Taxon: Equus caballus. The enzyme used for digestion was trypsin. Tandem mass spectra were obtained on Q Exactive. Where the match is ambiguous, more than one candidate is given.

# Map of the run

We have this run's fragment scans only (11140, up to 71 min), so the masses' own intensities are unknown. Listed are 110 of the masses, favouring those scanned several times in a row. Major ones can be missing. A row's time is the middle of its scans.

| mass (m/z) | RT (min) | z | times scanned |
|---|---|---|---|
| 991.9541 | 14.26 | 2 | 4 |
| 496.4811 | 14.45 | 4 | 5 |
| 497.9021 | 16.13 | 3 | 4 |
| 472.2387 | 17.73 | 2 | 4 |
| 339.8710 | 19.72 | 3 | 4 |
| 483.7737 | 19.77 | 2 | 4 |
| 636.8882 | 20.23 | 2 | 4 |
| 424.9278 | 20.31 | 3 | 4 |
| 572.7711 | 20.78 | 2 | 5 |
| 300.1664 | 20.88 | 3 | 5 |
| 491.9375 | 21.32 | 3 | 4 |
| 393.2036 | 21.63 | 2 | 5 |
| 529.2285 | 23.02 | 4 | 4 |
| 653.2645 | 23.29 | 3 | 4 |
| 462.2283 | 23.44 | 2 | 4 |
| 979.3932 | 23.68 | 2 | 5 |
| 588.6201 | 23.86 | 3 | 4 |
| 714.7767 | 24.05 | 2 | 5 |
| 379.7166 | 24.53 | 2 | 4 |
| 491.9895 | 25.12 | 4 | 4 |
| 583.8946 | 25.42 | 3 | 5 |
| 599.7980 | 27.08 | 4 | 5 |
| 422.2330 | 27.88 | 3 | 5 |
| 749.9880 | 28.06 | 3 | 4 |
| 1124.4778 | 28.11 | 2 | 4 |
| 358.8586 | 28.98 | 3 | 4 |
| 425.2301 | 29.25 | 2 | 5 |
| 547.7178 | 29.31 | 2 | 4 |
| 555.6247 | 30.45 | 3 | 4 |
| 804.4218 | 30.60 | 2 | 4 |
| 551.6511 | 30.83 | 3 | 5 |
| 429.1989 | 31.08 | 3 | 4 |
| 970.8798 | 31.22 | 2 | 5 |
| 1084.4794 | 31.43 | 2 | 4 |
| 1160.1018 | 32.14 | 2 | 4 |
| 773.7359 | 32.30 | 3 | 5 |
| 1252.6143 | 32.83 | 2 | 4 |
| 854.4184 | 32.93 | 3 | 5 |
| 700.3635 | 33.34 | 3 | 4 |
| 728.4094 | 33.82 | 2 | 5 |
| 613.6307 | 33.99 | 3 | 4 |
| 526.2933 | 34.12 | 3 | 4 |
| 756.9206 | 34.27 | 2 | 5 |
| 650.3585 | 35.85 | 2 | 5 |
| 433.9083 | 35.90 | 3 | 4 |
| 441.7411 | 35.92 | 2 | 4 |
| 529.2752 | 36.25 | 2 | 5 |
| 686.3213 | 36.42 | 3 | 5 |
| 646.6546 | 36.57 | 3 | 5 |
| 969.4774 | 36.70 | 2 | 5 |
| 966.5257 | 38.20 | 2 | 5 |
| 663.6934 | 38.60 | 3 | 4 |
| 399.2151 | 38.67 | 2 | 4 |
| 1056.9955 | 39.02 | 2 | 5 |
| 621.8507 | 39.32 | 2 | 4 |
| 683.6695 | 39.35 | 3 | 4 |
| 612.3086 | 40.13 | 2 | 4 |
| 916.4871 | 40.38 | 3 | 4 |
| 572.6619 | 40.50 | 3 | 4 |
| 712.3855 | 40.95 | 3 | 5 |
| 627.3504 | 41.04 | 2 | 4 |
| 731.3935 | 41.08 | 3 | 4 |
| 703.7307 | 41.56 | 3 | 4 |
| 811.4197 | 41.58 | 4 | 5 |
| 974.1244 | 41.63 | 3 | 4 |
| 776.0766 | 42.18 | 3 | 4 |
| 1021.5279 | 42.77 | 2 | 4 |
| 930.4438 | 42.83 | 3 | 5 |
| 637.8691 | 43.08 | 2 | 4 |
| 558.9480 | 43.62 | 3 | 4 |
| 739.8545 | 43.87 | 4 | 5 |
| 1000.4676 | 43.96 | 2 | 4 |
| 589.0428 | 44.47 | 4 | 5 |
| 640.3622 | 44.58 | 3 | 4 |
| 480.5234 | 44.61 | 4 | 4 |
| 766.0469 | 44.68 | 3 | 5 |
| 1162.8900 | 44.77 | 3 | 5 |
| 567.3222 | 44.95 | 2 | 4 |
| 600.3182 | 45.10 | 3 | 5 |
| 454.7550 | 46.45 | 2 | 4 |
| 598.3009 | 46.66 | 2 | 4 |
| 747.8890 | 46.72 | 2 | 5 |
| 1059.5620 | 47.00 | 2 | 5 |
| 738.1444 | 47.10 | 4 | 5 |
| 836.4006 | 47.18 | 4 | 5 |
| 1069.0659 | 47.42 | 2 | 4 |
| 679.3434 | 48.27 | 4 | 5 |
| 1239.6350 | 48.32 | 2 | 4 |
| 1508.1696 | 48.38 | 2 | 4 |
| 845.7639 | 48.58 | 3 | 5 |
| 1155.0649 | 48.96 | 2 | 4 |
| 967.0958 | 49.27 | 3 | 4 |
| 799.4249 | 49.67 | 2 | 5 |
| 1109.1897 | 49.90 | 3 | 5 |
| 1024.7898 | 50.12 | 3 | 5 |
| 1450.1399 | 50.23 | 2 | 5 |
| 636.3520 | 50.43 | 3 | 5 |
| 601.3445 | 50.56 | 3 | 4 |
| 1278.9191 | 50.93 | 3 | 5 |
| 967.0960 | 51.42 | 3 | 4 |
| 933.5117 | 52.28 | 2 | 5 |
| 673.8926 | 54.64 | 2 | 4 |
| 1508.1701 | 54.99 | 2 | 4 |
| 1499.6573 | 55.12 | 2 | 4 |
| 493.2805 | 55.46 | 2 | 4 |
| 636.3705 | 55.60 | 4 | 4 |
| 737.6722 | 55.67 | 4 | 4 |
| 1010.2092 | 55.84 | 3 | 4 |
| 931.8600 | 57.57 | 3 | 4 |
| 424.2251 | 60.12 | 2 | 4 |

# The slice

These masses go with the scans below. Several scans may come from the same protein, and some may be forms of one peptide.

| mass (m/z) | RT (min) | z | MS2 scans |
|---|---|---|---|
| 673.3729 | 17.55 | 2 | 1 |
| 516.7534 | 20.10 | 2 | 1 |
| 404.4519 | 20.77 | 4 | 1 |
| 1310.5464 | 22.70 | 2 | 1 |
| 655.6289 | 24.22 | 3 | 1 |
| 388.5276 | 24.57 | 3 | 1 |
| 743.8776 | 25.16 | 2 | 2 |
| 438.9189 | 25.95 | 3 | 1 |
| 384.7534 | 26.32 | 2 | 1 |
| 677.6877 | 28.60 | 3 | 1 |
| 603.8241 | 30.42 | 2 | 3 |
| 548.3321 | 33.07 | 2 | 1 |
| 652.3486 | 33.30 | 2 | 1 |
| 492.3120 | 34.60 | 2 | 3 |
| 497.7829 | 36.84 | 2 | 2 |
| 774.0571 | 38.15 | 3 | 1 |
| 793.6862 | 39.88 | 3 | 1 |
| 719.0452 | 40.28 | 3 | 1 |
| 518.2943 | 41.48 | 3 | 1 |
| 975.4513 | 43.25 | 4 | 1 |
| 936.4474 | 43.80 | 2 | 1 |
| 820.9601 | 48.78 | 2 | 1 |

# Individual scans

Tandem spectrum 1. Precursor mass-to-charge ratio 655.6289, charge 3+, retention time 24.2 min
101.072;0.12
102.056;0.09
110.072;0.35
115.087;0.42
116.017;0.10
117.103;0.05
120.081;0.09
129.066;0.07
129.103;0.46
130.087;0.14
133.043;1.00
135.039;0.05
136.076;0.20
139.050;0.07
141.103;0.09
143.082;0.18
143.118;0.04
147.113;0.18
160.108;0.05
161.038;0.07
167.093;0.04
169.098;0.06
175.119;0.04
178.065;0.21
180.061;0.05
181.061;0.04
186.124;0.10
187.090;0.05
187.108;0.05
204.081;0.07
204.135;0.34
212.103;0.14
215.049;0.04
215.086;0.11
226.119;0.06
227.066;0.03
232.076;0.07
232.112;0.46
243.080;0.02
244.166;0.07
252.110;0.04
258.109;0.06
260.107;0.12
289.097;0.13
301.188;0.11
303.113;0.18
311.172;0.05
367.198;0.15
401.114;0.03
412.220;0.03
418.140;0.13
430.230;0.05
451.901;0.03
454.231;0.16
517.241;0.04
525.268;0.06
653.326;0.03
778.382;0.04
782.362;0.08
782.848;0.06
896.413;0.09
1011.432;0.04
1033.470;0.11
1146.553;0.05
Peak annotations:
| m/z | ion |
|---|---|
| 147.113 | y1 |
| 204.135 | y2 |
| 367.198 | y3 |
| 454.231 | y4 |
| 525.268 | y5 |
| 653.326 | y6 |
| 896.413 | y8 |
| 1033.470 | y9 |
| 517.241 | y9^2+ |
| 1146.553 | y10 |
| 143.082 | b2 |
| 303.113 | b3 |
| 129.103 | y1-H2O |
| 130.087 | y1-NH3 |
| 186.124 | y2-H2O |
| 187.108 | y2-NH3 |
| 115.087 | a2 |
| 418.140 | internal-C[Carbamidomethyl]QE |
| 101.072 | immonium Q |
| 102.056 | immonium E |
| 110.072 | immonium H |
| 133.043 | immonium C(cam) |
| 136.076 | immonium Y |
Sequence: AAC[Carbamidomethyl]VC[Carbamidomethyl]QELHN[Deamidated]QQASYGK (confidence 55%); else AAC[Carbamidomethyl]VC[Carbamidomethyl]QELHNQ[Deamidated]QASYGK (confidence 40%)
The site of the modification is ambiguous.
From: Serotransferrin (TF, P27425)

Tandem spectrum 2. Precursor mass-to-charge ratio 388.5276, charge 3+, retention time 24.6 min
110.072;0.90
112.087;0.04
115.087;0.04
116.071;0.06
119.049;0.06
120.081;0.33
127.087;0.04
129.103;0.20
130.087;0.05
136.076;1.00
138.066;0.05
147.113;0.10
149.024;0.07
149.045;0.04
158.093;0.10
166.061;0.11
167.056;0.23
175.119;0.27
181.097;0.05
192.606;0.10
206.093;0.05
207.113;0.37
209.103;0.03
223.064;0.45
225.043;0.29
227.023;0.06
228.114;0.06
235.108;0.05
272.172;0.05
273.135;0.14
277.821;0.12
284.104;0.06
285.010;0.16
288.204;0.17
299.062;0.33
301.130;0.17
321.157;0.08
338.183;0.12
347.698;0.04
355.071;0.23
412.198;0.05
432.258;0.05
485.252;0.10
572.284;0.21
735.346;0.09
Peak annotations:
| m/z | ion |
|---|---|
| 175.119 | y1 |
| 338.183 | y2 |
| 485.252 | y3 |
| 572.284 | y4 |
| 735.346 | y5 |
| 158.093 | y1-NH3 |
| 321.157 | y2-NH3 |
| 412.198 | b3-NH3 |
| 207.113 | internal-SF-CO |
| 235.108 | internal-SF |
| 273.135 | internal-YH-CO |
| 301.130 | internal-YH |
| 110.072 | immonium H |
| 112.087 | immonium R-NH3 |
| 120.081 | immonium F |
| 136.076 | immonium Y |
Sequence: KYHYSFYR (confidence 99%)
From: Alpha-2-macroglobulin (A2M, F6QAD8)

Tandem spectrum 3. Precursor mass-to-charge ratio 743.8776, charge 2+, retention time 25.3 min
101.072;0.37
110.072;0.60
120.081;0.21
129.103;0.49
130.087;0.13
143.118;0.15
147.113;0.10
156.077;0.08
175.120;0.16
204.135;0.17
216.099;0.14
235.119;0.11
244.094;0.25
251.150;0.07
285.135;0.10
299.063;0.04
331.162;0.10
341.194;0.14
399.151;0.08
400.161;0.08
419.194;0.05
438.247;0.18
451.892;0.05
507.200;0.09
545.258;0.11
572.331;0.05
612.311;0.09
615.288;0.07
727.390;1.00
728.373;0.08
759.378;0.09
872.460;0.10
Peak annotations:
| m/z | ion |
|---|---|
| 147.113 | y1 |
| 204.135 | y2 |
| 341.194 | y3 |
| 438.247 | y4 |
| 612.311 | y6 |
| 759.378 | y7 |
| 872.460 | y8 |
| 331.162 | b3 |
| 615.288 | b5 |
| 728.373 | b6 |
| 129.103 | y1-H2O |
| 130.087 | y1-NH3 |
| 400.161 | internal-DFH |
| 419.194 | internal-FSSP |
| 110.072 | immonium H |
| 120.081 | immonium F |
Sequence: SKDFHLFSSPHGK (confidence 99%)
From: Serotransferrin (TF, P27425)

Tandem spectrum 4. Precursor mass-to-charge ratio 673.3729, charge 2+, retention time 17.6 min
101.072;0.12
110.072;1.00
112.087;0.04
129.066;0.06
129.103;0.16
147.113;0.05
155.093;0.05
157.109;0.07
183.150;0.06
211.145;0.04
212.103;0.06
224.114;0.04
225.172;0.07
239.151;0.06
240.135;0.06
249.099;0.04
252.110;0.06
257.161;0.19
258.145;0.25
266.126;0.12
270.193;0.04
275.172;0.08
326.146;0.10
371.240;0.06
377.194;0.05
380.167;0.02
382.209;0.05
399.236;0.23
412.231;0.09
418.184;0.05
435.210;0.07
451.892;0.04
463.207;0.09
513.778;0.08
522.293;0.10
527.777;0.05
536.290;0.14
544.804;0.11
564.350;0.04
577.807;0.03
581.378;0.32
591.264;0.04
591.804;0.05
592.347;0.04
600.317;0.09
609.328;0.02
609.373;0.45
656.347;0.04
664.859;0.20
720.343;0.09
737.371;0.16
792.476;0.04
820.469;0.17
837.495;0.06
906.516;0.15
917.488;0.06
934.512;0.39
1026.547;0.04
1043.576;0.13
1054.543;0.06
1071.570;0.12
Peak annotations:
| m/z | ion |
|---|---|
| 147.113 | y1 |
| 275.172 | y2 |
| 412.231 | y3 |
| 737.371 | y6 |
| 270.193 | b2 |
| 399.236 | b3 |
| 609.373 | b5 |
| 820.469 | b7 |
| 934.512 | b8 |
| 1071.570 | b9 |
| 536.290 | b9^2+ |
| 600.317 | b10^2+ |
| 129.103 | y1-H2O |
| 257.161 | y2-H2O |
| 258.145 | y2-NH3 |
| 720.343 | y6-NH3 |
| 382.209 | b3-NH3 |
| 592.347 | b5-NH3 |
| 917.488 | b8-NH3 |
| 1054.543 | b9-NH3 |
| 527.777 | b9-NH3^2+ |
| 591.804 | b10-NH3^2+ |
| 371.240 | a3 |
| 581.378 | a5 |
| 792.476 | a7 |
| 906.516 | a8 |
| 1043.576 | a9 |
| 664.859 | precursor-NH3^2+ |
| 183.150 | internal-PI-CO |
| 211.145 | internal-PI |
| 212.103 | internal-PN |
| 224.114 | internal-NH-CO |
| 252.110 | internal-NH |
| 266.126 | internal-HQ |
| 326.146 | internal-PNN |
| 380.167 | internal-NHQ |
| 463.207 | internal-PNNH |
| 591.264 | internal-PNNHQ |
| 101.072 | immonium Q |
| 110.072 | immonium H |
| 112.087 | immonium R-NH3 |
Sequence: RIEPIPNNHQK (confidence 99%)
From: Immunoglobulin heavy constant mu (IGHM, A0A3Q2I9S7)

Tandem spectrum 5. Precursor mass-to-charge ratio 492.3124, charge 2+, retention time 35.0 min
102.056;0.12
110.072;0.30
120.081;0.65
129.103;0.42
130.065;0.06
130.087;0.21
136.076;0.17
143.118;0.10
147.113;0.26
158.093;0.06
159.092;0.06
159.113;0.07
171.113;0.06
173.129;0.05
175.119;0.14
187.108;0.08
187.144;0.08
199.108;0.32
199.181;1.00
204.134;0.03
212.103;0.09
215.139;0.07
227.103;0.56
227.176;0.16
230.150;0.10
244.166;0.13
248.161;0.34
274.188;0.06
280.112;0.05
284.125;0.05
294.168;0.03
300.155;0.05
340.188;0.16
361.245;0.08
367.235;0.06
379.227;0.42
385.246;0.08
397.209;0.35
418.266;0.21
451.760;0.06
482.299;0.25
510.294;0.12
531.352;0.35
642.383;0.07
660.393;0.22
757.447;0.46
Peak annotations:
| m/z | ion |
|---|---|
| 147.113 | y1 |
| 248.161 | y2 |
| 361.245 | y3 |
| 418.266 | y4 |
| 531.352 | y5 |
| 660.393 | y6 |
| 757.447 | y7 |
| 379.227 | y7^2+ |
| 227.176 | b2 |
| 129.103 | y1-H2O |
| 130.087 | y1-NH3 |
| 230.150 | y2-H2O |
| 642.383 | y6-H2O |
| 199.181 | a2 |
| 143.118 | internal-LG-CO |
| 171.113 | internal-LG |
| 187.144 | internal-IT-CO |
| 199.108 | internal-PE-CO |
| 215.139 | internal-IT |
| 227.103 | internal-PE |
| 300.155 | internal-ELG |
| 340.188 | internal-LPE |
| 385.246 | internal-LGIT |
| 397.209 | internal-PELG |
| 510.294 | internal-PELGI |
| 102.056 | immonium E |
Sequence: ILPELGITK (confidence 99%)
From: Serpin family A member 1 (SERPINA1, A0A5F5PRE7)

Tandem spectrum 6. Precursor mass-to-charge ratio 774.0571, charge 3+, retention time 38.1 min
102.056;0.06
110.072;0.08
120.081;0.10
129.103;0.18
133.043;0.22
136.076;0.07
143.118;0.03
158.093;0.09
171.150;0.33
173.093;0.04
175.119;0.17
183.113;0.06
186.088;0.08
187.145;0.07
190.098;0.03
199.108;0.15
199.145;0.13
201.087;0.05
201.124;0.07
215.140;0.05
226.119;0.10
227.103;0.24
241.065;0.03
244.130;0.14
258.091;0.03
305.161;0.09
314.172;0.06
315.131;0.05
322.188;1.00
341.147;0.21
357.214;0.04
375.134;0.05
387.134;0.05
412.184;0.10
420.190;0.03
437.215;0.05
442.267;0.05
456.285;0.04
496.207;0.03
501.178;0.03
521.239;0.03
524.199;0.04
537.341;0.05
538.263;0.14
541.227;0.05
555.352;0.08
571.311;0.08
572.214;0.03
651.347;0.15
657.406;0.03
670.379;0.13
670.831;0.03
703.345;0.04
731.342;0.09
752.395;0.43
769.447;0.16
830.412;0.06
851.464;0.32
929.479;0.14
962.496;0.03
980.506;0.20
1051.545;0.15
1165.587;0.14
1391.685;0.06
Peak annotations:
| m/z | ion |
|---|---|
| 175.119 | y1 |
| 322.188 | y2 |
| 437.215 | y3 |
| 538.263 | y4 |
| 651.347 | y5 |
| 752.395 | y6 |
| 851.464 | y7 |
| 980.506 | y8 |
| 1051.545 | y9 |
| 1165.587 | y10 |
| 1391.685 | y12 |
| 199.145 | b2 |
| 314.172 | b3 |
| 442.267 | b4 |
| 555.352 | b5 |
| 670.379 | b6 |
| 769.447 | b7 |
| 929.479 | b8 |
| 670.831 | b12^2+ |
| 158.093 | y1-NH3 |
| 305.161 | y2-NH3 |
| 420.190 | y3-NH3 |
| 521.239 | y4-NH3 |
| 962.496 | y8-H2O |
| 537.341 | b5-H2O |
| 171.150 | a2 |
| 173.093 | internal-AE-CO |
| 183.113 | internal-VT-H2O |
| 186.088 | internal-NA |
| 187.145 | internal-TL-CO |
| 199.108 | internal-PE-CO |
| 201.087 | internal-AE |
| 201.124 | internal-VT |
| 215.140 | internal-TL |
| 227.103 | internal-PE |
| 244.130 | internal-DK |
| 258.091 | internal-C[Carbamidomethyl]P |
| 315.131 | internal-ENA |
| 341.147 | internal-PEN |
| 357.214 | internal-DKI |
| 375.134 | internal-DVC[Carbamidomethyl] |
| 387.134 | internal-C[Carbamidomethyl]PE |
| 412.184 | internal-PENA |
| 456.285 | internal-VDKI |
| 501.178 | internal-C[Carbamidomethyl]PEN |
| 541.227 | internal-PENAE |
| 102.056 | immonium E |
| 120.081 | immonium F |
| 133.043 | immonium C(cam) |
Sequence: VVDKIDVC[Carbamidomethyl]PENAEVTLTDFR (confidence 99%)
From: Cartilage oligomeric matrix protein (COMP, F6U3D3)

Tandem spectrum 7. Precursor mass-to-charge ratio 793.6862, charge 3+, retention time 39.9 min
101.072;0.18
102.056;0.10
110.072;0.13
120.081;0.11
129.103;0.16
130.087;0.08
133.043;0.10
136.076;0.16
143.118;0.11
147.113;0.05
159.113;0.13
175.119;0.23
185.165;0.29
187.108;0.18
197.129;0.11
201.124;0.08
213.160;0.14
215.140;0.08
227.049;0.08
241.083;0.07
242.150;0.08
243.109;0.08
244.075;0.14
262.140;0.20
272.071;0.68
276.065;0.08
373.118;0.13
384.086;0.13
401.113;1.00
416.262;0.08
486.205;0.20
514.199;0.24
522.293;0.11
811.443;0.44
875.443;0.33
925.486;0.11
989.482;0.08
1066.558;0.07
Peak annotations:
| m/z | ion |
|---|---|
| 175.119 | y1 |
| 416.262 | y3 |
| 875.443 | y7 |
| 989.482 | y8 |
| 272.071 | b2 |
| 401.113 | b3 |
| 514.199 | b4 |
| 811.443 | y7-CH4SO |
| 925.486 | y8-CH4SO |
| 384.086 | b3-NH3 |
| 133.043 | a1 |
| 244.075 | a2 |
| 373.118 | a3 |
| 486.205 | a4 |
| 159.113 | internal-SV-CO |
| 187.108 | internal-SV |
| 201.124 | internal-LS |
| 241.083 | internal-Q[Ammonia-loss]E |
| 242.150 | internal-QL |
| 276.065 | internal-DC[Carbamidomethyl] |
| 101.072 | immonium Q |
| 102.056 | immonium E |
Sequence: C[Carbamidomethyl]Q[Ammonia-loss]EILSVDC[Carbamidomethyl]STNNPSQM[Oxidation]QLR (confidence 30%); else C[Carbamidomethyl]Q[Ammonia-loss]EILSVDC[Carbamidomethyl]STNNP[Oxidation]SQMQLR (confidence 10%)
The site of the modification is ambiguous.
From: Clusterin (CLU, Q29482), if the peptide is right

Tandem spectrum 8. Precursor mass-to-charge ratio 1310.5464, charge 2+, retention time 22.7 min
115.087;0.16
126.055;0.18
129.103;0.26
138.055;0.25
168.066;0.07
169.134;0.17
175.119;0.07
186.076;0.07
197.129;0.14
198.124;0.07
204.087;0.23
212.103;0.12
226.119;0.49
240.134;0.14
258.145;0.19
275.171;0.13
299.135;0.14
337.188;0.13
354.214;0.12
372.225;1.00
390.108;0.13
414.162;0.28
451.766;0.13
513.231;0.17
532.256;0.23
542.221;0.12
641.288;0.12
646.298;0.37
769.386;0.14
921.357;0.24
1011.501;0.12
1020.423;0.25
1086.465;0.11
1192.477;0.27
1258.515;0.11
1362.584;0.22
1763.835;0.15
Peak annotations:
| m/z | ion |
|---|---|
| 275.171 | y2 |
| 372.225 | y3 |
| 532.256 | y4 |
| 646.298 | y5 |
| 921.357 | y7 |
| 1020.423 | y8 |
| 1192.477 | y10 |
| 1362.584 | y12 |
| 197.129 | b2 |
| 513.231 | b5 |
| 641.288 | b6 |
| 769.386 | b7 |
| 1086.465 | b10 |
| 1258.515 | b12 |
| 129.103 | y1-H2O |
| 258.145 | y2-NH3 |
| 354.214 | y3-H2O |
| 169.134 | a2 |
| 198.124 | internal-PQ-CO |
| 212.103 | internal-PN |
| 226.119 | internal-PQ |
| 299.135 | internal-PNS |
| 390.108 | internal-C[Carbamidomethyl]DN |
| 414.162 | internal-PNSD |
| 542.221 | internal-PNSDQ |
Sequence: VPNSDQKDSDGDGIGDVC[Carbamidomethyl]DNC[Carbamidomethyl]PQK (confidence 99%)
From: Cartilage oligomeric matrix protein (COMP, F6U3D3)

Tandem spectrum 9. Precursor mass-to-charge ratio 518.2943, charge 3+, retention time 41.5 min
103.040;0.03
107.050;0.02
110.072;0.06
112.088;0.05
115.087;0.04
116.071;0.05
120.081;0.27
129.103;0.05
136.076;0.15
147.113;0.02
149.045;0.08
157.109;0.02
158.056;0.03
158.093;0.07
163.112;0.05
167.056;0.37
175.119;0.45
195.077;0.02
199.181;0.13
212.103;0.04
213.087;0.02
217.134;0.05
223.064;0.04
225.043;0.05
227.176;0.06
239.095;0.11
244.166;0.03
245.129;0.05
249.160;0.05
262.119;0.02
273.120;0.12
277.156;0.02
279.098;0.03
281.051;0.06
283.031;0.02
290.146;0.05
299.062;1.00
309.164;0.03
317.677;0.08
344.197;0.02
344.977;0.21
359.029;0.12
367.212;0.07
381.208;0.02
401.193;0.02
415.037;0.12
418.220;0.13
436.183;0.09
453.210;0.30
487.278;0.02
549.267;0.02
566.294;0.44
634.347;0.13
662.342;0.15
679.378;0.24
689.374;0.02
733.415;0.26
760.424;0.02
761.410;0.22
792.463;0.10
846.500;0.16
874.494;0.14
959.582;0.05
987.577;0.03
Peak annotations:
| m/z | ion |
|---|---|
| 175.119 | y1 |
| 290.146 | y2 |
| 453.210 | y3 |
| 566.294 | y4 |
| 679.378 | y5 |
| 792.463 | y6 |
| 262.119 | b2 |
| 418.220 | b3 |
| 662.342 | b5 |
| 761.410 | b6 |
| 381.208 | b6^2+ |
| 874.494 | b7 |
| 987.577 | b8 |
| 157.109 | y1-H2O |
| 158.093 | y1-NH3 |
| 273.120 | y2-NH3 |
| 436.183 | y3-NH3 |
| 549.267 | y4-NH3 |
| 401.193 | b3-NH3 |
| 634.347 | a5 |
| 733.415 | a6 |
| 846.500 | a7 |
| 959.582 | a8 |
| 199.181 | internal-LI-CO |
| 217.134 | internal-PF-CO |
| 227.176 | internal-LI |
| 245.129 | internal-PF |
| 249.160 | internal-IY-CO |
| 277.156 | internal-IY |
| 279.098 | internal-YD |
| 344.197 | internal-PFV |
| 112.088 | immonium R-NH3 |
| 120.081 | immonium F |
| 136.076 | immonium Y |
Sequence: FNRPFVLIIYDR (confidence 99%)
From: Serpin family A member 1 (SERPINA1, A0A5F5PRE7)

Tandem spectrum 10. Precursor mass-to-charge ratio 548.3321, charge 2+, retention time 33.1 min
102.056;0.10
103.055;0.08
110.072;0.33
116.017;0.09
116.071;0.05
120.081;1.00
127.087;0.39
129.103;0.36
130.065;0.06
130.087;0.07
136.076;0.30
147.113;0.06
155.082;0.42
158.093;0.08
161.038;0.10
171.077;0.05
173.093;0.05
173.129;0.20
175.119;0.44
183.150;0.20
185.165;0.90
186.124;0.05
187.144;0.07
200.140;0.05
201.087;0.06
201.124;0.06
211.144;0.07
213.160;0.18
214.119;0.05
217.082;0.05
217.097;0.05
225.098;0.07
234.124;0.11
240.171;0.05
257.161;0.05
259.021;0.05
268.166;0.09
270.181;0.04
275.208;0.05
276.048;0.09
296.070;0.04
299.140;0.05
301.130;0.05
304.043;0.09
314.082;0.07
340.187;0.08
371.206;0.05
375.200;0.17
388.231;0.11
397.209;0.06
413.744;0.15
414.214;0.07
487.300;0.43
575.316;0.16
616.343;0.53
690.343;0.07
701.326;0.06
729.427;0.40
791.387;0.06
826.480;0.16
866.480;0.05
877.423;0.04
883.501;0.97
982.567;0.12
Peak annotations:
| m/z | ion |
|---|---|
| 175.119 | y1 |
| 388.231 | y3 |
| 487.300 | y4 |
| 616.343 | y5 |
| 729.427 | y6 |
| 826.480 | y7 |
| 413.744 | y7^2+ |
| 883.501 | y8 |
| 982.567 | y9 |
| 213.160 | b2 |
| 270.181 | b3 |
| 158.093 | y1-NH3 |
| 257.161 | y2-NH3 |
| 371.206 | y3-NH3 |
| 866.480 | y8-NH3 |
| 185.165 | a2 |
| 127.087 | internal-GP-CO |
| 155.082 | internal-GP |
| 183.150 | internal-PL-CO |
| 186.124 | internal-VN-CO |
| 211.144 | internal-PL |
| 214.119 | internal-VN |
| 268.166 | internal-GPL |
| 340.187 | internal-PLE |
| 397.209 | internal-GPLE |
| 102.056 | immonium E |
Sequence: IVGPLEVNVR (confidence 99%)
From: Cartilage intermediate layer protein (CILP, F7C2J3)

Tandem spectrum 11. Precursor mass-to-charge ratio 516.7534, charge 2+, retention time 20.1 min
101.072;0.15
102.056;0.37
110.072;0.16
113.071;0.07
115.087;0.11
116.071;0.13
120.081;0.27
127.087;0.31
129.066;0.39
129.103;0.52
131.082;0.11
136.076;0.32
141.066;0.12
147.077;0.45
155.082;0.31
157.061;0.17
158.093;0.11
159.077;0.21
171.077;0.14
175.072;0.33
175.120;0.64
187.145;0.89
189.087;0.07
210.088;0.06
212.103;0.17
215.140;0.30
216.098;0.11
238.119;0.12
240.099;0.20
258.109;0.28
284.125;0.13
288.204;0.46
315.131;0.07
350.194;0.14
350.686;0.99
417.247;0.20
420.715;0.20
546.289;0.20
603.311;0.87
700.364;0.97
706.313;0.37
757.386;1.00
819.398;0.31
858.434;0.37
Peak annotations:
| m/z | ion |
|---|---|
| 175.120 | y1 |
| 288.204 | y2 |
| 417.247 | y3 |
| 546.289 | y4 |
| 603.311 | y5 |
| 700.364 | y6 |
| 350.686 | y6^2+ |
| 757.386 | y7 |
| 858.434 | y8 |
| 175.072 | b2 |
| 158.093 | y1-NH3 |
| 420.715 | y8-H2O^2+ |
| 157.061 | b2-H2O |
| 258.109 | b3-H2O |
| 315.131 | b4-H2O |
| 147.077 | a2 |
| 127.087 | internal-GP-CO |
| 131.082 | internal-TG-CO |
| 141.066 | internal-TG-H2O |
| 155.082 | internal-GP |
| 159.077 | internal-TG |
| 171.077 | internal-ST-H2O |
| 189.087 | internal-ST |
| 212.103 | internal-GPG |
| 284.125 | internal-PGE |
| 102.056 | immonium E |
Sequence: SSTGPGEQ[Deamidated]LR (confidence 99%)
From: Cartilage oligomeric matrix protein (COMP, F6U3D3)

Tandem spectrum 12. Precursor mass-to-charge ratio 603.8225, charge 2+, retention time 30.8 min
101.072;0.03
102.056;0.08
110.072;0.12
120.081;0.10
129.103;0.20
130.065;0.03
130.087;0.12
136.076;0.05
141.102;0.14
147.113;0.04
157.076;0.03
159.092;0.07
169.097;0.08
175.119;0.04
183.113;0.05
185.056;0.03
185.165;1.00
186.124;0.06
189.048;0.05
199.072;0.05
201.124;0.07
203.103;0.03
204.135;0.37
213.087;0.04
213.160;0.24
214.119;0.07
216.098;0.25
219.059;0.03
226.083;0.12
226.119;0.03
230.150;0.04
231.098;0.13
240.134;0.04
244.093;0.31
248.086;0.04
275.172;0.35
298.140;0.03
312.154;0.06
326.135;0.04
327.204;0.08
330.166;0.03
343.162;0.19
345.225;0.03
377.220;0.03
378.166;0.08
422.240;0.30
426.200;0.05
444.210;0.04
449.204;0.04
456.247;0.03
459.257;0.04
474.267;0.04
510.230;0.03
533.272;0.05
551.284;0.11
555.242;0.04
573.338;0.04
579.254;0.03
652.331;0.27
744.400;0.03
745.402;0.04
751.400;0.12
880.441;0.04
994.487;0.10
Peak annotations:
| m/z | ion |
|---|---|
| 175.119 | y1 |
| 551.284 | y5 |
| 751.400 | y7 |
| 880.441 | y8 |
| 230.150 | b2 |
| 327.204 | b3 |
| 456.247 | b4 |
| 533.272 | y5-H2O |
| 102.056 | immonium E |
Sequence: KTPEISSTTSR (confidence 90%)
From: Inositol hexakisphosphate and diphosphoinositol-pentakisphosphate kinase (PPIP5K2, A0A5F5PUQ1)

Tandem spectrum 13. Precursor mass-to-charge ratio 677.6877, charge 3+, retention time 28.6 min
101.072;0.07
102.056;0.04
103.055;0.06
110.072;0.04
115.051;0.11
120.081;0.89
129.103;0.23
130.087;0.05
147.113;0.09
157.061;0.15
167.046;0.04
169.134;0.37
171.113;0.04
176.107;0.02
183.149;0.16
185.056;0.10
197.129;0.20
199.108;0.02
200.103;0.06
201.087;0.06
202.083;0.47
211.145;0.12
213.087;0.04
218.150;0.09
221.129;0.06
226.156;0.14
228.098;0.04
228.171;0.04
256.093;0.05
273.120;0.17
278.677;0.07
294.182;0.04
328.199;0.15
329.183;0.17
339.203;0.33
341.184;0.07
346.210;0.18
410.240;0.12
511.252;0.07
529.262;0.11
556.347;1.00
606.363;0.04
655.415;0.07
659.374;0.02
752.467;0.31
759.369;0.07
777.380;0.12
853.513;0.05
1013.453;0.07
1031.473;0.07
Peak annotations:
| m/z | ion |
|---|---|
| 147.113 | y1 |
| 218.150 | y2 |
| 346.210 | y3 |
| 556.347 | y5 |
| 278.677 | y5^2+ |
| 655.415 | y6 |
| 752.467 | y7 |
| 853.513 | y8 |
| 202.083 | b2 |
| 273.120 | b3 |
| 1031.473 | b10 |
| 129.103 | y1-H2O |
| 130.087 | y1-NH3 |
| 328.199 | y3-H2O |
| 329.183 | y3-NH3 |
| 185.056 | b2-NH3 |
| 256.093 | b3-NH3 |
| 1013.453 | b10-H2O |
| 169.134 | internal-PV-CO |
| 171.113 | internal-TP-CO |
| 183.149 | internal-PI-CO |
| 197.129 | internal-PV |
| 199.108 | internal-TP |
| 200.103 | internal-QA |
| 201.087 | internal-AE |
| 211.145 | internal-PI |
| 226.156 | internal-PK |
| 294.182 | internal-PVP |
| 339.203 | internal-PIQ |
| 341.184 | internal-PKD |
| 410.240 | internal-PIQA |
| 529.262 | internal-PKDST |
| 606.363 | internal-PVPIQA |
| 101.072 | immonium Q |
| 102.056 | immonium E |
| 120.081 | immonium F |
Sequence: SNAETPKDSTFTPVPIQAK (confidence 99%)
From: Angiotensinogen (AGT, F6W4R2)

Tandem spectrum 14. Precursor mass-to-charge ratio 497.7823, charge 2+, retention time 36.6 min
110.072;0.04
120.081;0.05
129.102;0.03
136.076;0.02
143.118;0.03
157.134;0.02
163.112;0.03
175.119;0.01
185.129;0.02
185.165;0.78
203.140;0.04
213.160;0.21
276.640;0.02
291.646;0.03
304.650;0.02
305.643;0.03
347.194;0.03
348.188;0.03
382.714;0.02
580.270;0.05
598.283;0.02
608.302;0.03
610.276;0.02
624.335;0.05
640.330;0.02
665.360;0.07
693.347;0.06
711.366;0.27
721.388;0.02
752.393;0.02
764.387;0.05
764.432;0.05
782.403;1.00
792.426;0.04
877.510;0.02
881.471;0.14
Peak annotations:
| m/z | ion |
|---|---|
| 175.119 | y1 |
| 711.366 | y5 |
| 782.403 | y6 |
| 881.471 | y7 |
| 213.160 | b2 |
| 764.387 | y6-H2O |
| 185.165 | a2 |
| 110.072 | immonium H |
Sequence: LVAHRDQR (confidence 90%)
From: Disco interacting C (DIP2C, A0A3Q2L9P4)

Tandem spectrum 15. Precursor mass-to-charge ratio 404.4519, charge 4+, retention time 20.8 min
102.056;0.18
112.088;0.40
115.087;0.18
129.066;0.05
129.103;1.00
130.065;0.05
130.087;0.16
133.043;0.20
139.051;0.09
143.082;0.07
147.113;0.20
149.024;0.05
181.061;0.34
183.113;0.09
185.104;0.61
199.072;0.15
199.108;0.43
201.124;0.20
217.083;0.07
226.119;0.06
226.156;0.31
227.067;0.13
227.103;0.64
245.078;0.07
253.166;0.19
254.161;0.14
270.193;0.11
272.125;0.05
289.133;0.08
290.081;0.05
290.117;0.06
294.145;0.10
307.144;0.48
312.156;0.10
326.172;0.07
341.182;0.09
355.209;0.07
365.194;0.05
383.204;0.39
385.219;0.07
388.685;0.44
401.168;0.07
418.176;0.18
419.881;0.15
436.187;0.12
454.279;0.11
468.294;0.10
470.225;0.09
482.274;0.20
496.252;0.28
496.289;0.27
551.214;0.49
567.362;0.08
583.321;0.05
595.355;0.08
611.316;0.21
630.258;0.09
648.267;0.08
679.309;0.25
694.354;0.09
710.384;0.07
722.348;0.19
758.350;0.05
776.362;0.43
Peak annotations:
| m/z | ion |
|---|---|
| 147.113 | y1 |
| 307.144 | y2 |
| 436.187 | y3 |
| 551.214 | y4 |
| 679.309 | y5 |
| 776.362 | y6 |
| 388.685 | y6^2+ |
| 419.881 | y10^3+ |
| 245.078 | b2 |
| 611.316 | b5 |
| 129.103 | y1-H2O |
| 130.087 | y1-NH3 |
| 289.133 | y2-H2O |
| 290.117 | y2-NH3 |
| 418.176 | y3-H2O |
| 758.350 | y6-H2O |
| 227.067 | b2-H2O |
| 496.252 | b4-H2O |
| 722.348 | b6-H2O |
| 102.056 | a1 |
| 217.083 | a2 |
| 583.321 | a5 |
| 326.172 | internal-PEV |
| 341.182 | internal-PKD |
| 365.194 | internal-RPE-H2O |
| 383.204 | internal-RPE |
| 385.219 | internal-DIR |
| 470.225 | internal-PKDE |
| 482.274 | internal-DIRP |
| 496.289 | internal-IRPE |
| 630.258 | internal-PKDEC[Carbamidomethyl] |
| 112.088 | immonium R-NH3 |
| 133.043 | immonium C(cam) |
Sequence: EDIRPEVPKDEC[Carbamidomethyl]K (confidence 99%)
From: Serotransferrin (TF, P27425)

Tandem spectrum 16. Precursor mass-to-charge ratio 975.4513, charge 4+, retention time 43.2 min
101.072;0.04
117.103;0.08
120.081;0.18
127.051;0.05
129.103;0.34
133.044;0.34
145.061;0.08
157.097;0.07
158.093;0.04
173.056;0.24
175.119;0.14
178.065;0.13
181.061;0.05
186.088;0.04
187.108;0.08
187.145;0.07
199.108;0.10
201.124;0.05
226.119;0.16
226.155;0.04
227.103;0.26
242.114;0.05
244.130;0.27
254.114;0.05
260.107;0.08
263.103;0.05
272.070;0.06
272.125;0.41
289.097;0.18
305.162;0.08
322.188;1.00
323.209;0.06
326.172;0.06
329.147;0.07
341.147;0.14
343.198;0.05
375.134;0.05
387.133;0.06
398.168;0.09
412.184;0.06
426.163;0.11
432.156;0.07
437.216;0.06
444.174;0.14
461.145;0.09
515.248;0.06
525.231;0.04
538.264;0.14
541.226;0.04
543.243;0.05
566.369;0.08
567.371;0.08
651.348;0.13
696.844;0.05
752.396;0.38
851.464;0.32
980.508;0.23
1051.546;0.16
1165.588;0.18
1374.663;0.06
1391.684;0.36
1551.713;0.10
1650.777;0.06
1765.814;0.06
Compared with scan 6, the neutral mass is about 1578.63 Da heavier. Recurring here: that scan's y4, y5, y6, y7, y8, y9, y10 and y12.
Peak annotations:
| m/z | ion |
|---|---|
| 175.119 | y1 |
| 322.188 | y2 |
| 437.216 | y3 |
| 538.264 | y4 |
| 651.348 | y5 |
| 752.396 | y6 |
| 851.464 | y7 |
| 980.508 | y8 |
| 1051.546 | y9 |
| 1165.588 | y10 |
| 1391.684 | y12 |
| 1551.713 | y13 |
| 1650.777 | y14 |
| 1765.814 | y15 |
| 173.056 | b2 |
| 272.125 | b3 |
| 329.147 | b4 |
| 444.174 | b5 |
| 543.243 | b6 |
| 158.093 | y1-NH3 |
| 305.162 | y2-NH3 |
| 1374.663 | y12-NH3 |
| 254.114 | b3-H2O |
| 426.163 | b5-H2O |
| 525.231 | b6-H2O |
| 145.061 | a2 |
| 244.130 | a3 |
| 515.248 | a6 |
| 129.103 | internal-GV-CO |
| 157.097 | internal-GV |
| 186.088 | internal-QG |
| 199.108 | internal-PE-CO |
| 201.124 | internal-VT |
| 227.103 | internal-PE |
| 260.107 | internal-VC[Carbamidomethyl] |
| 263.103 | internal-DF |
| 289.097 | internal-C[Carbamidomethyl]Q |
| 341.147 | internal-PEN |
| 343.198 | internal-DKV |
| 375.134 | internal-DVC[Carbamidomethyl] |
| 387.133 | internal-C[Carbamidomethyl]PE |
| 412.184 | internal-PENA |
| 432.156 | internal-GDVC[Carbamidomethyl] |
| 461.145 | internal-C[Carbamidomethyl]QGD |
| 541.226 | internal-PENAE |
| 101.072 | immonium Q |
| 120.081 | immonium F |
| 133.044 | immonium C(cam) |
Sequence: DGVGDVC[Carbamidomethyl]QGDFDADKVVDKIDVC[Carbamidomethyl]PENAEVTLTDFR (confidence 99%)
From: Cartilage oligomeric matrix protein (COMP, F6U3D3)

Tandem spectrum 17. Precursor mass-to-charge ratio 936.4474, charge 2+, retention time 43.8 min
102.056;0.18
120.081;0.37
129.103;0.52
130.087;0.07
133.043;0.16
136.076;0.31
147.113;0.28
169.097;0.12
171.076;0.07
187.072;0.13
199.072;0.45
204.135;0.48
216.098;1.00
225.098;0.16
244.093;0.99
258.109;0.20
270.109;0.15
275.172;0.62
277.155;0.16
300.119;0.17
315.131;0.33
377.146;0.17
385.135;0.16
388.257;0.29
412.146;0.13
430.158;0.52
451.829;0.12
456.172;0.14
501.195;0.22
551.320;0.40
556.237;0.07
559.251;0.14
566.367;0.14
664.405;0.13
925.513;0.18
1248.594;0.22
Peak annotations:
| m/z | ion |
|---|---|
| 147.113 | y1 |
| 204.135 | y2 |
| 275.172 | y3 |
| 388.257 | y4 |
| 551.320 | y5 |
| 664.405 | y6 |
| 925.513 | y9 |
| 244.093 | b2 |
| 315.131 | b3 |
| 430.158 | b4 |
| 501.195 | b5 |
| 129.103 | y1-H2O |
| 130.087 | y1-NH3 |
| 412.146 | b4-H2O |
| 216.098 | a2 |
| 187.072 | internal-AD |
| 258.109 | internal-ADA |
| 277.155 | internal-IY |
| 377.146 | internal-DGGF |
| 102.056 | immonium E |
| 120.081 | immonium F |
| 136.076 | immonium Y |
Sequence: [Carbamidomethyl]-GEADAMSLDGGFIYIAGK (confidence 65%); else GE[Carbamidomethyl]ADAMSLDGGFIYIAGK (confidence 5%)
The site of the modification is ambiguous.
From: Serotransferrin (TF, P27425), if the peptide is right

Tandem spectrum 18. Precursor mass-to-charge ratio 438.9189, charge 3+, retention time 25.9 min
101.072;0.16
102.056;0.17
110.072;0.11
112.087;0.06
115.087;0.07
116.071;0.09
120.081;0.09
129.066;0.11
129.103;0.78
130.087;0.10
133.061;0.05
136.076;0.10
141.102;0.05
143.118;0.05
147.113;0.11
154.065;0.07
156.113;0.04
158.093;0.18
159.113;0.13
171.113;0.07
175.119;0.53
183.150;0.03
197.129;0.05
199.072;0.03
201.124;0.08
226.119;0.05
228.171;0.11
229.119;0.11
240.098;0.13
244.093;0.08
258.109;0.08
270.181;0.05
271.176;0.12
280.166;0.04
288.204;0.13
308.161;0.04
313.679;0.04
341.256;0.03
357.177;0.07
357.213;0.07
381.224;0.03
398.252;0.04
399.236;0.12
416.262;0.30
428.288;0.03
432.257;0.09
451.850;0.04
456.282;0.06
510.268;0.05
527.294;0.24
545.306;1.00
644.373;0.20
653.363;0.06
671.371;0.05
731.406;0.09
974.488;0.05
Peak annotations:
| m/z | ion |
|---|---|
| 175.119 | y1 |
| 288.204 | y2 |
| 416.262 | y3 |
| 545.306 | y4 |
| 644.373 | y5 |
| 731.406 | y6 |
| 974.488 | y8 |
| 228.171 | b2 |
| 341.256 | b3 |
| 456.282 | b4 |
| 671.371 | b6 |
| 158.093 | y1-NH3 |
| 271.176 | y2-NH3 |
| 398.252 | y3-H2O |
| 399.236 | y3-NH3 |
| 527.294 | y4-H2O |
| 653.363 | b6-H2O |
| 428.288 | a4 |
| 201.124 | internal-ID-CO |
| 229.119 | internal-ID |
| 240.098 | internal-EQ-H2O |
| 244.093 | internal-DQ |
| 258.109 | internal-EQ |
| 357.177 | internal-IDQ |
| 357.213 | internal-KID |
| 101.072 | immonium Q |
| 102.056 | immonium E |
| 112.087 | immonium R-NH3 |
Sequence: VKIDQSVEQLR (confidence 98%)
From: Apolipoprotein A-IV (APOA4, A0A5F5PEE6)

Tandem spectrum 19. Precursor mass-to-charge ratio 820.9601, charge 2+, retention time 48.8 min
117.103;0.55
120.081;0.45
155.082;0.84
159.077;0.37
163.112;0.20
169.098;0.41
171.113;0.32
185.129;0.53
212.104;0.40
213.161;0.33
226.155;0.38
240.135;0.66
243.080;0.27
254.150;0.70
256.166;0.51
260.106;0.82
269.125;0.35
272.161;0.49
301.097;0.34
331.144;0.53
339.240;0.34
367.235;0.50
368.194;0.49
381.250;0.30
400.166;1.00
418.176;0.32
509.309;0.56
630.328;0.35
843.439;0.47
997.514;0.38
Peak annotations:
| m/z | ion |
|---|---|
| 260.106 | b2 |
| 331.144 | b3 |
| 418.176 | b4 |
| 630.328 | b6 |
| 843.439 | b8 |
| 997.514 | b10 |
| 159.077 | y2-H2O |
| 272.161 | y3-H2O |
| 400.166 | b4-H2O |
| 254.150 | internal-PGV |
| 256.166 | internal-IAA |
| 269.125 | internal-NPG |
| 367.235 | internal-PGVI |
| 368.194 | internal-VNPG |
| 509.309 | internal-PGVIAA |
Sequence: VC[Carbamidomethyl]ASVLVNPGVIAAIGT (confidence 90%)
From: Collagen alpha-3(VI) chain (COL6A3, A0A5F5PTP6)

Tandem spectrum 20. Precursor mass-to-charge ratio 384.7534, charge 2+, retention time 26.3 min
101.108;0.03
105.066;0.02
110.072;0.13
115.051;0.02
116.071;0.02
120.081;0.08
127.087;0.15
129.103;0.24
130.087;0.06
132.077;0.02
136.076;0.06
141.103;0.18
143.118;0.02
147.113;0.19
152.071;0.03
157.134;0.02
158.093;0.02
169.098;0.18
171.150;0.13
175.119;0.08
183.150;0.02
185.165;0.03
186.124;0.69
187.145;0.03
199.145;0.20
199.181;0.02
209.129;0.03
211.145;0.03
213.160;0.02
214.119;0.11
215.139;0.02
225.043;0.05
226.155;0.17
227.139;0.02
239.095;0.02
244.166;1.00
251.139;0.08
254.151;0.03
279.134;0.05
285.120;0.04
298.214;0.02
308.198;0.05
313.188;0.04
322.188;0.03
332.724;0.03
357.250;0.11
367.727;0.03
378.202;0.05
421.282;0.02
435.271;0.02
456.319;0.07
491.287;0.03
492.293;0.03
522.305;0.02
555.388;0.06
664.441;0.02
Peak annotations:
| m/z | ion |
|---|---|
| 147.113 | y1 |
| 244.166 | y2 |
| 357.250 | y3 |
| 456.319 | y4 |
| 555.388 | y5 |
| 214.119 | b2 |
| 313.188 | b3 |
| 129.103 | y1-H2O |
| 130.087 | y1-NH3 |
| 226.155 | y2-H2O |
| 227.139 | y2-NH3 |
| 186.124 | a2 |
| 171.150 | internal-VV-CO |
| 183.150 | internal-IP-CO |
| 185.165 | internal-VI-CO |
| 199.145 | internal-VV |
| 211.145 | internal-IP |
| 213.160 | internal-VI |
| 298.214 | internal-VVV |
| 101.108 | immonium K |
Sequence: NVVVIPK (confidence 99%)
From: Aldo-keto reductase family 1 member B1 (AKR1B1, A0A3Q2HCD2)

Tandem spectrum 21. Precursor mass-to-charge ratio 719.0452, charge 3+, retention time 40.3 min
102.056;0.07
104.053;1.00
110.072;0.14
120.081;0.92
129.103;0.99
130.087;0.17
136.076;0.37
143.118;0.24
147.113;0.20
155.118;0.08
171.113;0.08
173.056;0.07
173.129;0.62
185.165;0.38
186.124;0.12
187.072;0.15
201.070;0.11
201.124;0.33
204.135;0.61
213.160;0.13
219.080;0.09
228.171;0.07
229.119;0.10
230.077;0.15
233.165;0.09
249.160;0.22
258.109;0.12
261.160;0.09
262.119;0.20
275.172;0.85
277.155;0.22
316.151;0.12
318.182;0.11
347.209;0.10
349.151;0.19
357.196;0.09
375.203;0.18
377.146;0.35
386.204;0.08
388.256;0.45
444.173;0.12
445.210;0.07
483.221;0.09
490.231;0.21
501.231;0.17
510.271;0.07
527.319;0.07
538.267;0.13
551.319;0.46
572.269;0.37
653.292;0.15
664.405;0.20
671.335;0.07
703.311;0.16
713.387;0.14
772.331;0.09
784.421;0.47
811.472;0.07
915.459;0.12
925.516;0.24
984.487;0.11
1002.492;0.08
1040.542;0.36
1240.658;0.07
Peak annotations:
| m/z | ion |
|---|---|
| 147.113 | y1 |
| 204.135 | y2 |
| 275.172 | y3 |
| 388.256 | y4 |
| 551.319 | y5 |
| 664.405 | y6 |
| 811.472 | y7 |
| 925.516 | y9 |
| 1040.542 | y10 |
| 1240.658 | y12 |
| 213.160 | b2 |
| 527.319 | b5 |
| 713.387 | b7 |
| 357.196 | b7^2+ |
| 784.421 | b8 |
| 915.459 | b9 |
| 1002.492 | b10 |
| 129.103 | y1-H2O |
| 130.087 | y1-NH3 |
| 186.124 | y2-H2O |
| 984.487 | b10-H2O |
| 185.165 | a2 |
| 173.056 | internal-DG |
| 173.129 | internal-SL-CO |
| 187.072 | internal-GE |
| 201.070 | internal-MS-H2O |
| 201.124 | internal-SL |
| 219.080 | internal-MS |
| 228.171 | internal-VK |
| 229.119 | internal-LD |
| 230.077 | internal-DGG |
| 233.165 | internal-FI-CO |
| 249.160 | internal-IY-CO |
| 258.109 | internal-GEA |
| 261.160 | internal-FI |
| 262.119 | internal-GGF |
| 277.155 | internal-IY |
| 316.151 | internal-SLD |
| 318.182 | internal-GFI |
| 375.203 | internal-GGFI |
| 377.146 | internal-DGGF |
| 386.204 | internal-KGEA |
| 102.056 | immonium E |
| 104.053 | immonium M |
| 120.081 | immonium F |
| 136.076 | immonium Y |
Sequence: IVKGEADAMSLDGGFIYIAGK (confidence 99%)
From: Serotransferrin (TF, P27425)

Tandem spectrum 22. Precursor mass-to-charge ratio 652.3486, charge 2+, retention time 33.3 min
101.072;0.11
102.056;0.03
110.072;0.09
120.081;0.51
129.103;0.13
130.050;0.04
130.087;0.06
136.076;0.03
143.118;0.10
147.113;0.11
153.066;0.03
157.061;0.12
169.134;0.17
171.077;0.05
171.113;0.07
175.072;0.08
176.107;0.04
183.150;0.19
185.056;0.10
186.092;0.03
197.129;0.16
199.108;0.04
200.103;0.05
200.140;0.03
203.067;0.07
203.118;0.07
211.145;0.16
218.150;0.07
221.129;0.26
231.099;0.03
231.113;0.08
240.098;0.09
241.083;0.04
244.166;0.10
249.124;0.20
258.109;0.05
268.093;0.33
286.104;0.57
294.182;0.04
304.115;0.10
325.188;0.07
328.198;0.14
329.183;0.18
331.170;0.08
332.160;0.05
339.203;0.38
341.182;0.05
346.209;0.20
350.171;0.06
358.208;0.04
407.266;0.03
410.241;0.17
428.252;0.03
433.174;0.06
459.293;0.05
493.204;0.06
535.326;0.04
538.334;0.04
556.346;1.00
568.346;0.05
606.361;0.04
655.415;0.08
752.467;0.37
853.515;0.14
Relative to scan 13, the neutral mass is about 727.36 Da lighter. The peaks in common include that scan's y1, y2, y3, y5, y6, y7 and y8. Shifted by that mass: that scan's b10 to 304.115 (b3 here).
Peak annotations:
| m/z | ion |
|---|---|
| 147.113 | y1 |
| 218.150 | y2 |
| 346.209 | y3 |
| 459.293 | y4 |
| 556.346 | y5 |
| 655.415 | y6 |
| 752.467 | y7 |
| 853.515 | y8 |
| 203.067 | b2 |
| 304.115 | b3 |
| 129.103 | y1-H2O |
| 130.087 | y1-NH3 |
| 200.140 | y2-H2O |
| 328.198 | y3-H2O |
| 329.183 | y3-NH3 |
| 185.056 | b2-H2O |
| 286.104 | b3-H2O |
| 433.174 | b4-H2O |
| 175.072 | a2 |
| 169.134 | internal-PV-CO |
| 171.113 | internal-TP-CO |
| 183.150 | internal-PI-CO |
| 197.129 | internal-PV |
| 199.108 | internal-TP |
| 200.103 | internal-QA |
| 211.145 | internal-PI |
| 221.129 | internal-TF-CO |
| 231.113 | internal-TF-H2O |
| 249.124 | internal-TF |
| 294.182 | internal-PVP |
| 332.160 | internal-TFT-H2O |
| 339.203 | internal-PIQ |
| 350.171 | internal-TFT |
| 407.266 | internal-PVPI |
| 410.241 | internal-PIQA |
| 535.326 | internal-PVPIQ |
| 606.361 | internal-PVPIQA |
| 101.072 | immonium Q |
| 120.081 | immonium F |
Sequence: DSTFTPVPIQAK (confidence 99%)
From: Angiotensinogen (AGT, F6W4R2)

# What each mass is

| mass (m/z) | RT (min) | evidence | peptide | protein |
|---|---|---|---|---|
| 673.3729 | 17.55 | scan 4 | RIEPIPNNHQK | IGHM |
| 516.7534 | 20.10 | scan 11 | SSTGPGEQ[Deamidated]LR | COMP |
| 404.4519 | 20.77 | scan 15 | EDIRPEVPKDEC[Carbamidomethyl]K | TF |
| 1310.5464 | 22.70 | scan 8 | VPNSDQKDSDGDGIGDVC[Carbamidomethyl]DNC[Carbamidomethyl]PQK | COMP |
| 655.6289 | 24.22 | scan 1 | AAC[Carbamidomethyl]VC[Carbamidomethyl]QELHN[Deamidated]QQASYGK (site uncertain) | TF |
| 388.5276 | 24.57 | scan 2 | KYHYSFYR | A2M |
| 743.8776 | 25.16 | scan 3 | SKDFHLFSSPHGK | TF |
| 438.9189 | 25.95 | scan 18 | VKIDQSVEQLR | APOA4 |
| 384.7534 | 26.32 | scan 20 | NVVVIPK | AKR1B1 |
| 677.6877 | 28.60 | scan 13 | SNAETPKDSTFTPVPIQAK | AGT |
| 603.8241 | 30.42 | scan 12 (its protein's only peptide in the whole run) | KTPEISSTTSR | PPIP5K2 (rests on one peptide) |
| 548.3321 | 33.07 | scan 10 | IVGPLEVNVR | CILP |
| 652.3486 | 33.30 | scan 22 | DSTFTPVPIQAK | AGT |
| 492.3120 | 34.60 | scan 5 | ILPELGITK | SERPINA1 |
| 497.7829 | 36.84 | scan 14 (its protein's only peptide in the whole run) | LVAHRDQR | DIP2C (rests on one peptide) |
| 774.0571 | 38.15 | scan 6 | VVDKIDVC[Carbamidomethyl]PENAEVTLTDFR | COMP |
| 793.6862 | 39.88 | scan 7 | C[Carbamidomethyl]Q[Ammonia-loss]EILSVDC[Carbamidomethyl]STNNPSQM[Oxidation]QLR (only a guess) | CLU, if the peptide is right |
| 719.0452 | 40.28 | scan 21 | IVKGEADAMSLDGGFIYIAGK | TF |
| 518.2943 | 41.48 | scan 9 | FNRPFVLIIYDR | SERPINA1 |
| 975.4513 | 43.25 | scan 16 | DGVGDVC[Carbamidomethyl]QGDFDADKVVDKIDVC[Carbamidomethyl]PENAEVTLTDFR | COMP |
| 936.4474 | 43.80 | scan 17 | [Carbamidomethyl]-GEADAMSLDGGFIYIAGK (uncertain) | TF, if the peptide is right |
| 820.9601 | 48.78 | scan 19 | VC[Carbamidomethyl]ASVLVNPGVIAAIGT | COL6A3 |

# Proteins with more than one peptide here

- Scans 1, 3, 15 and 21: 4 peptides of Serotransferrin (TF, P27425). These scans cover residues 300-312, 349-361, 402-422 and 621-637 of its 706 residues. Scan 17 may belong here too.
- Scans 5 and 9: 2 peptides of Serpin family A member 1 (SERPINA1, A0A5F5PRE7). These scans cover residues 329-337 and 434-445 of its 462 residues.
- Scans 6, 8, 11 and 16: 4 peptides of Cartilage oligomeric matrix protein (COMP, F6U3D3). These scans cover residues 394-417, 502-536 and 646-655 of its 761 residues.
- Scans 13 and 22: 2 peptides of Angiotensinogen (AGT, F6W4R2). These scans cover residues 73-91 of its 499 residues.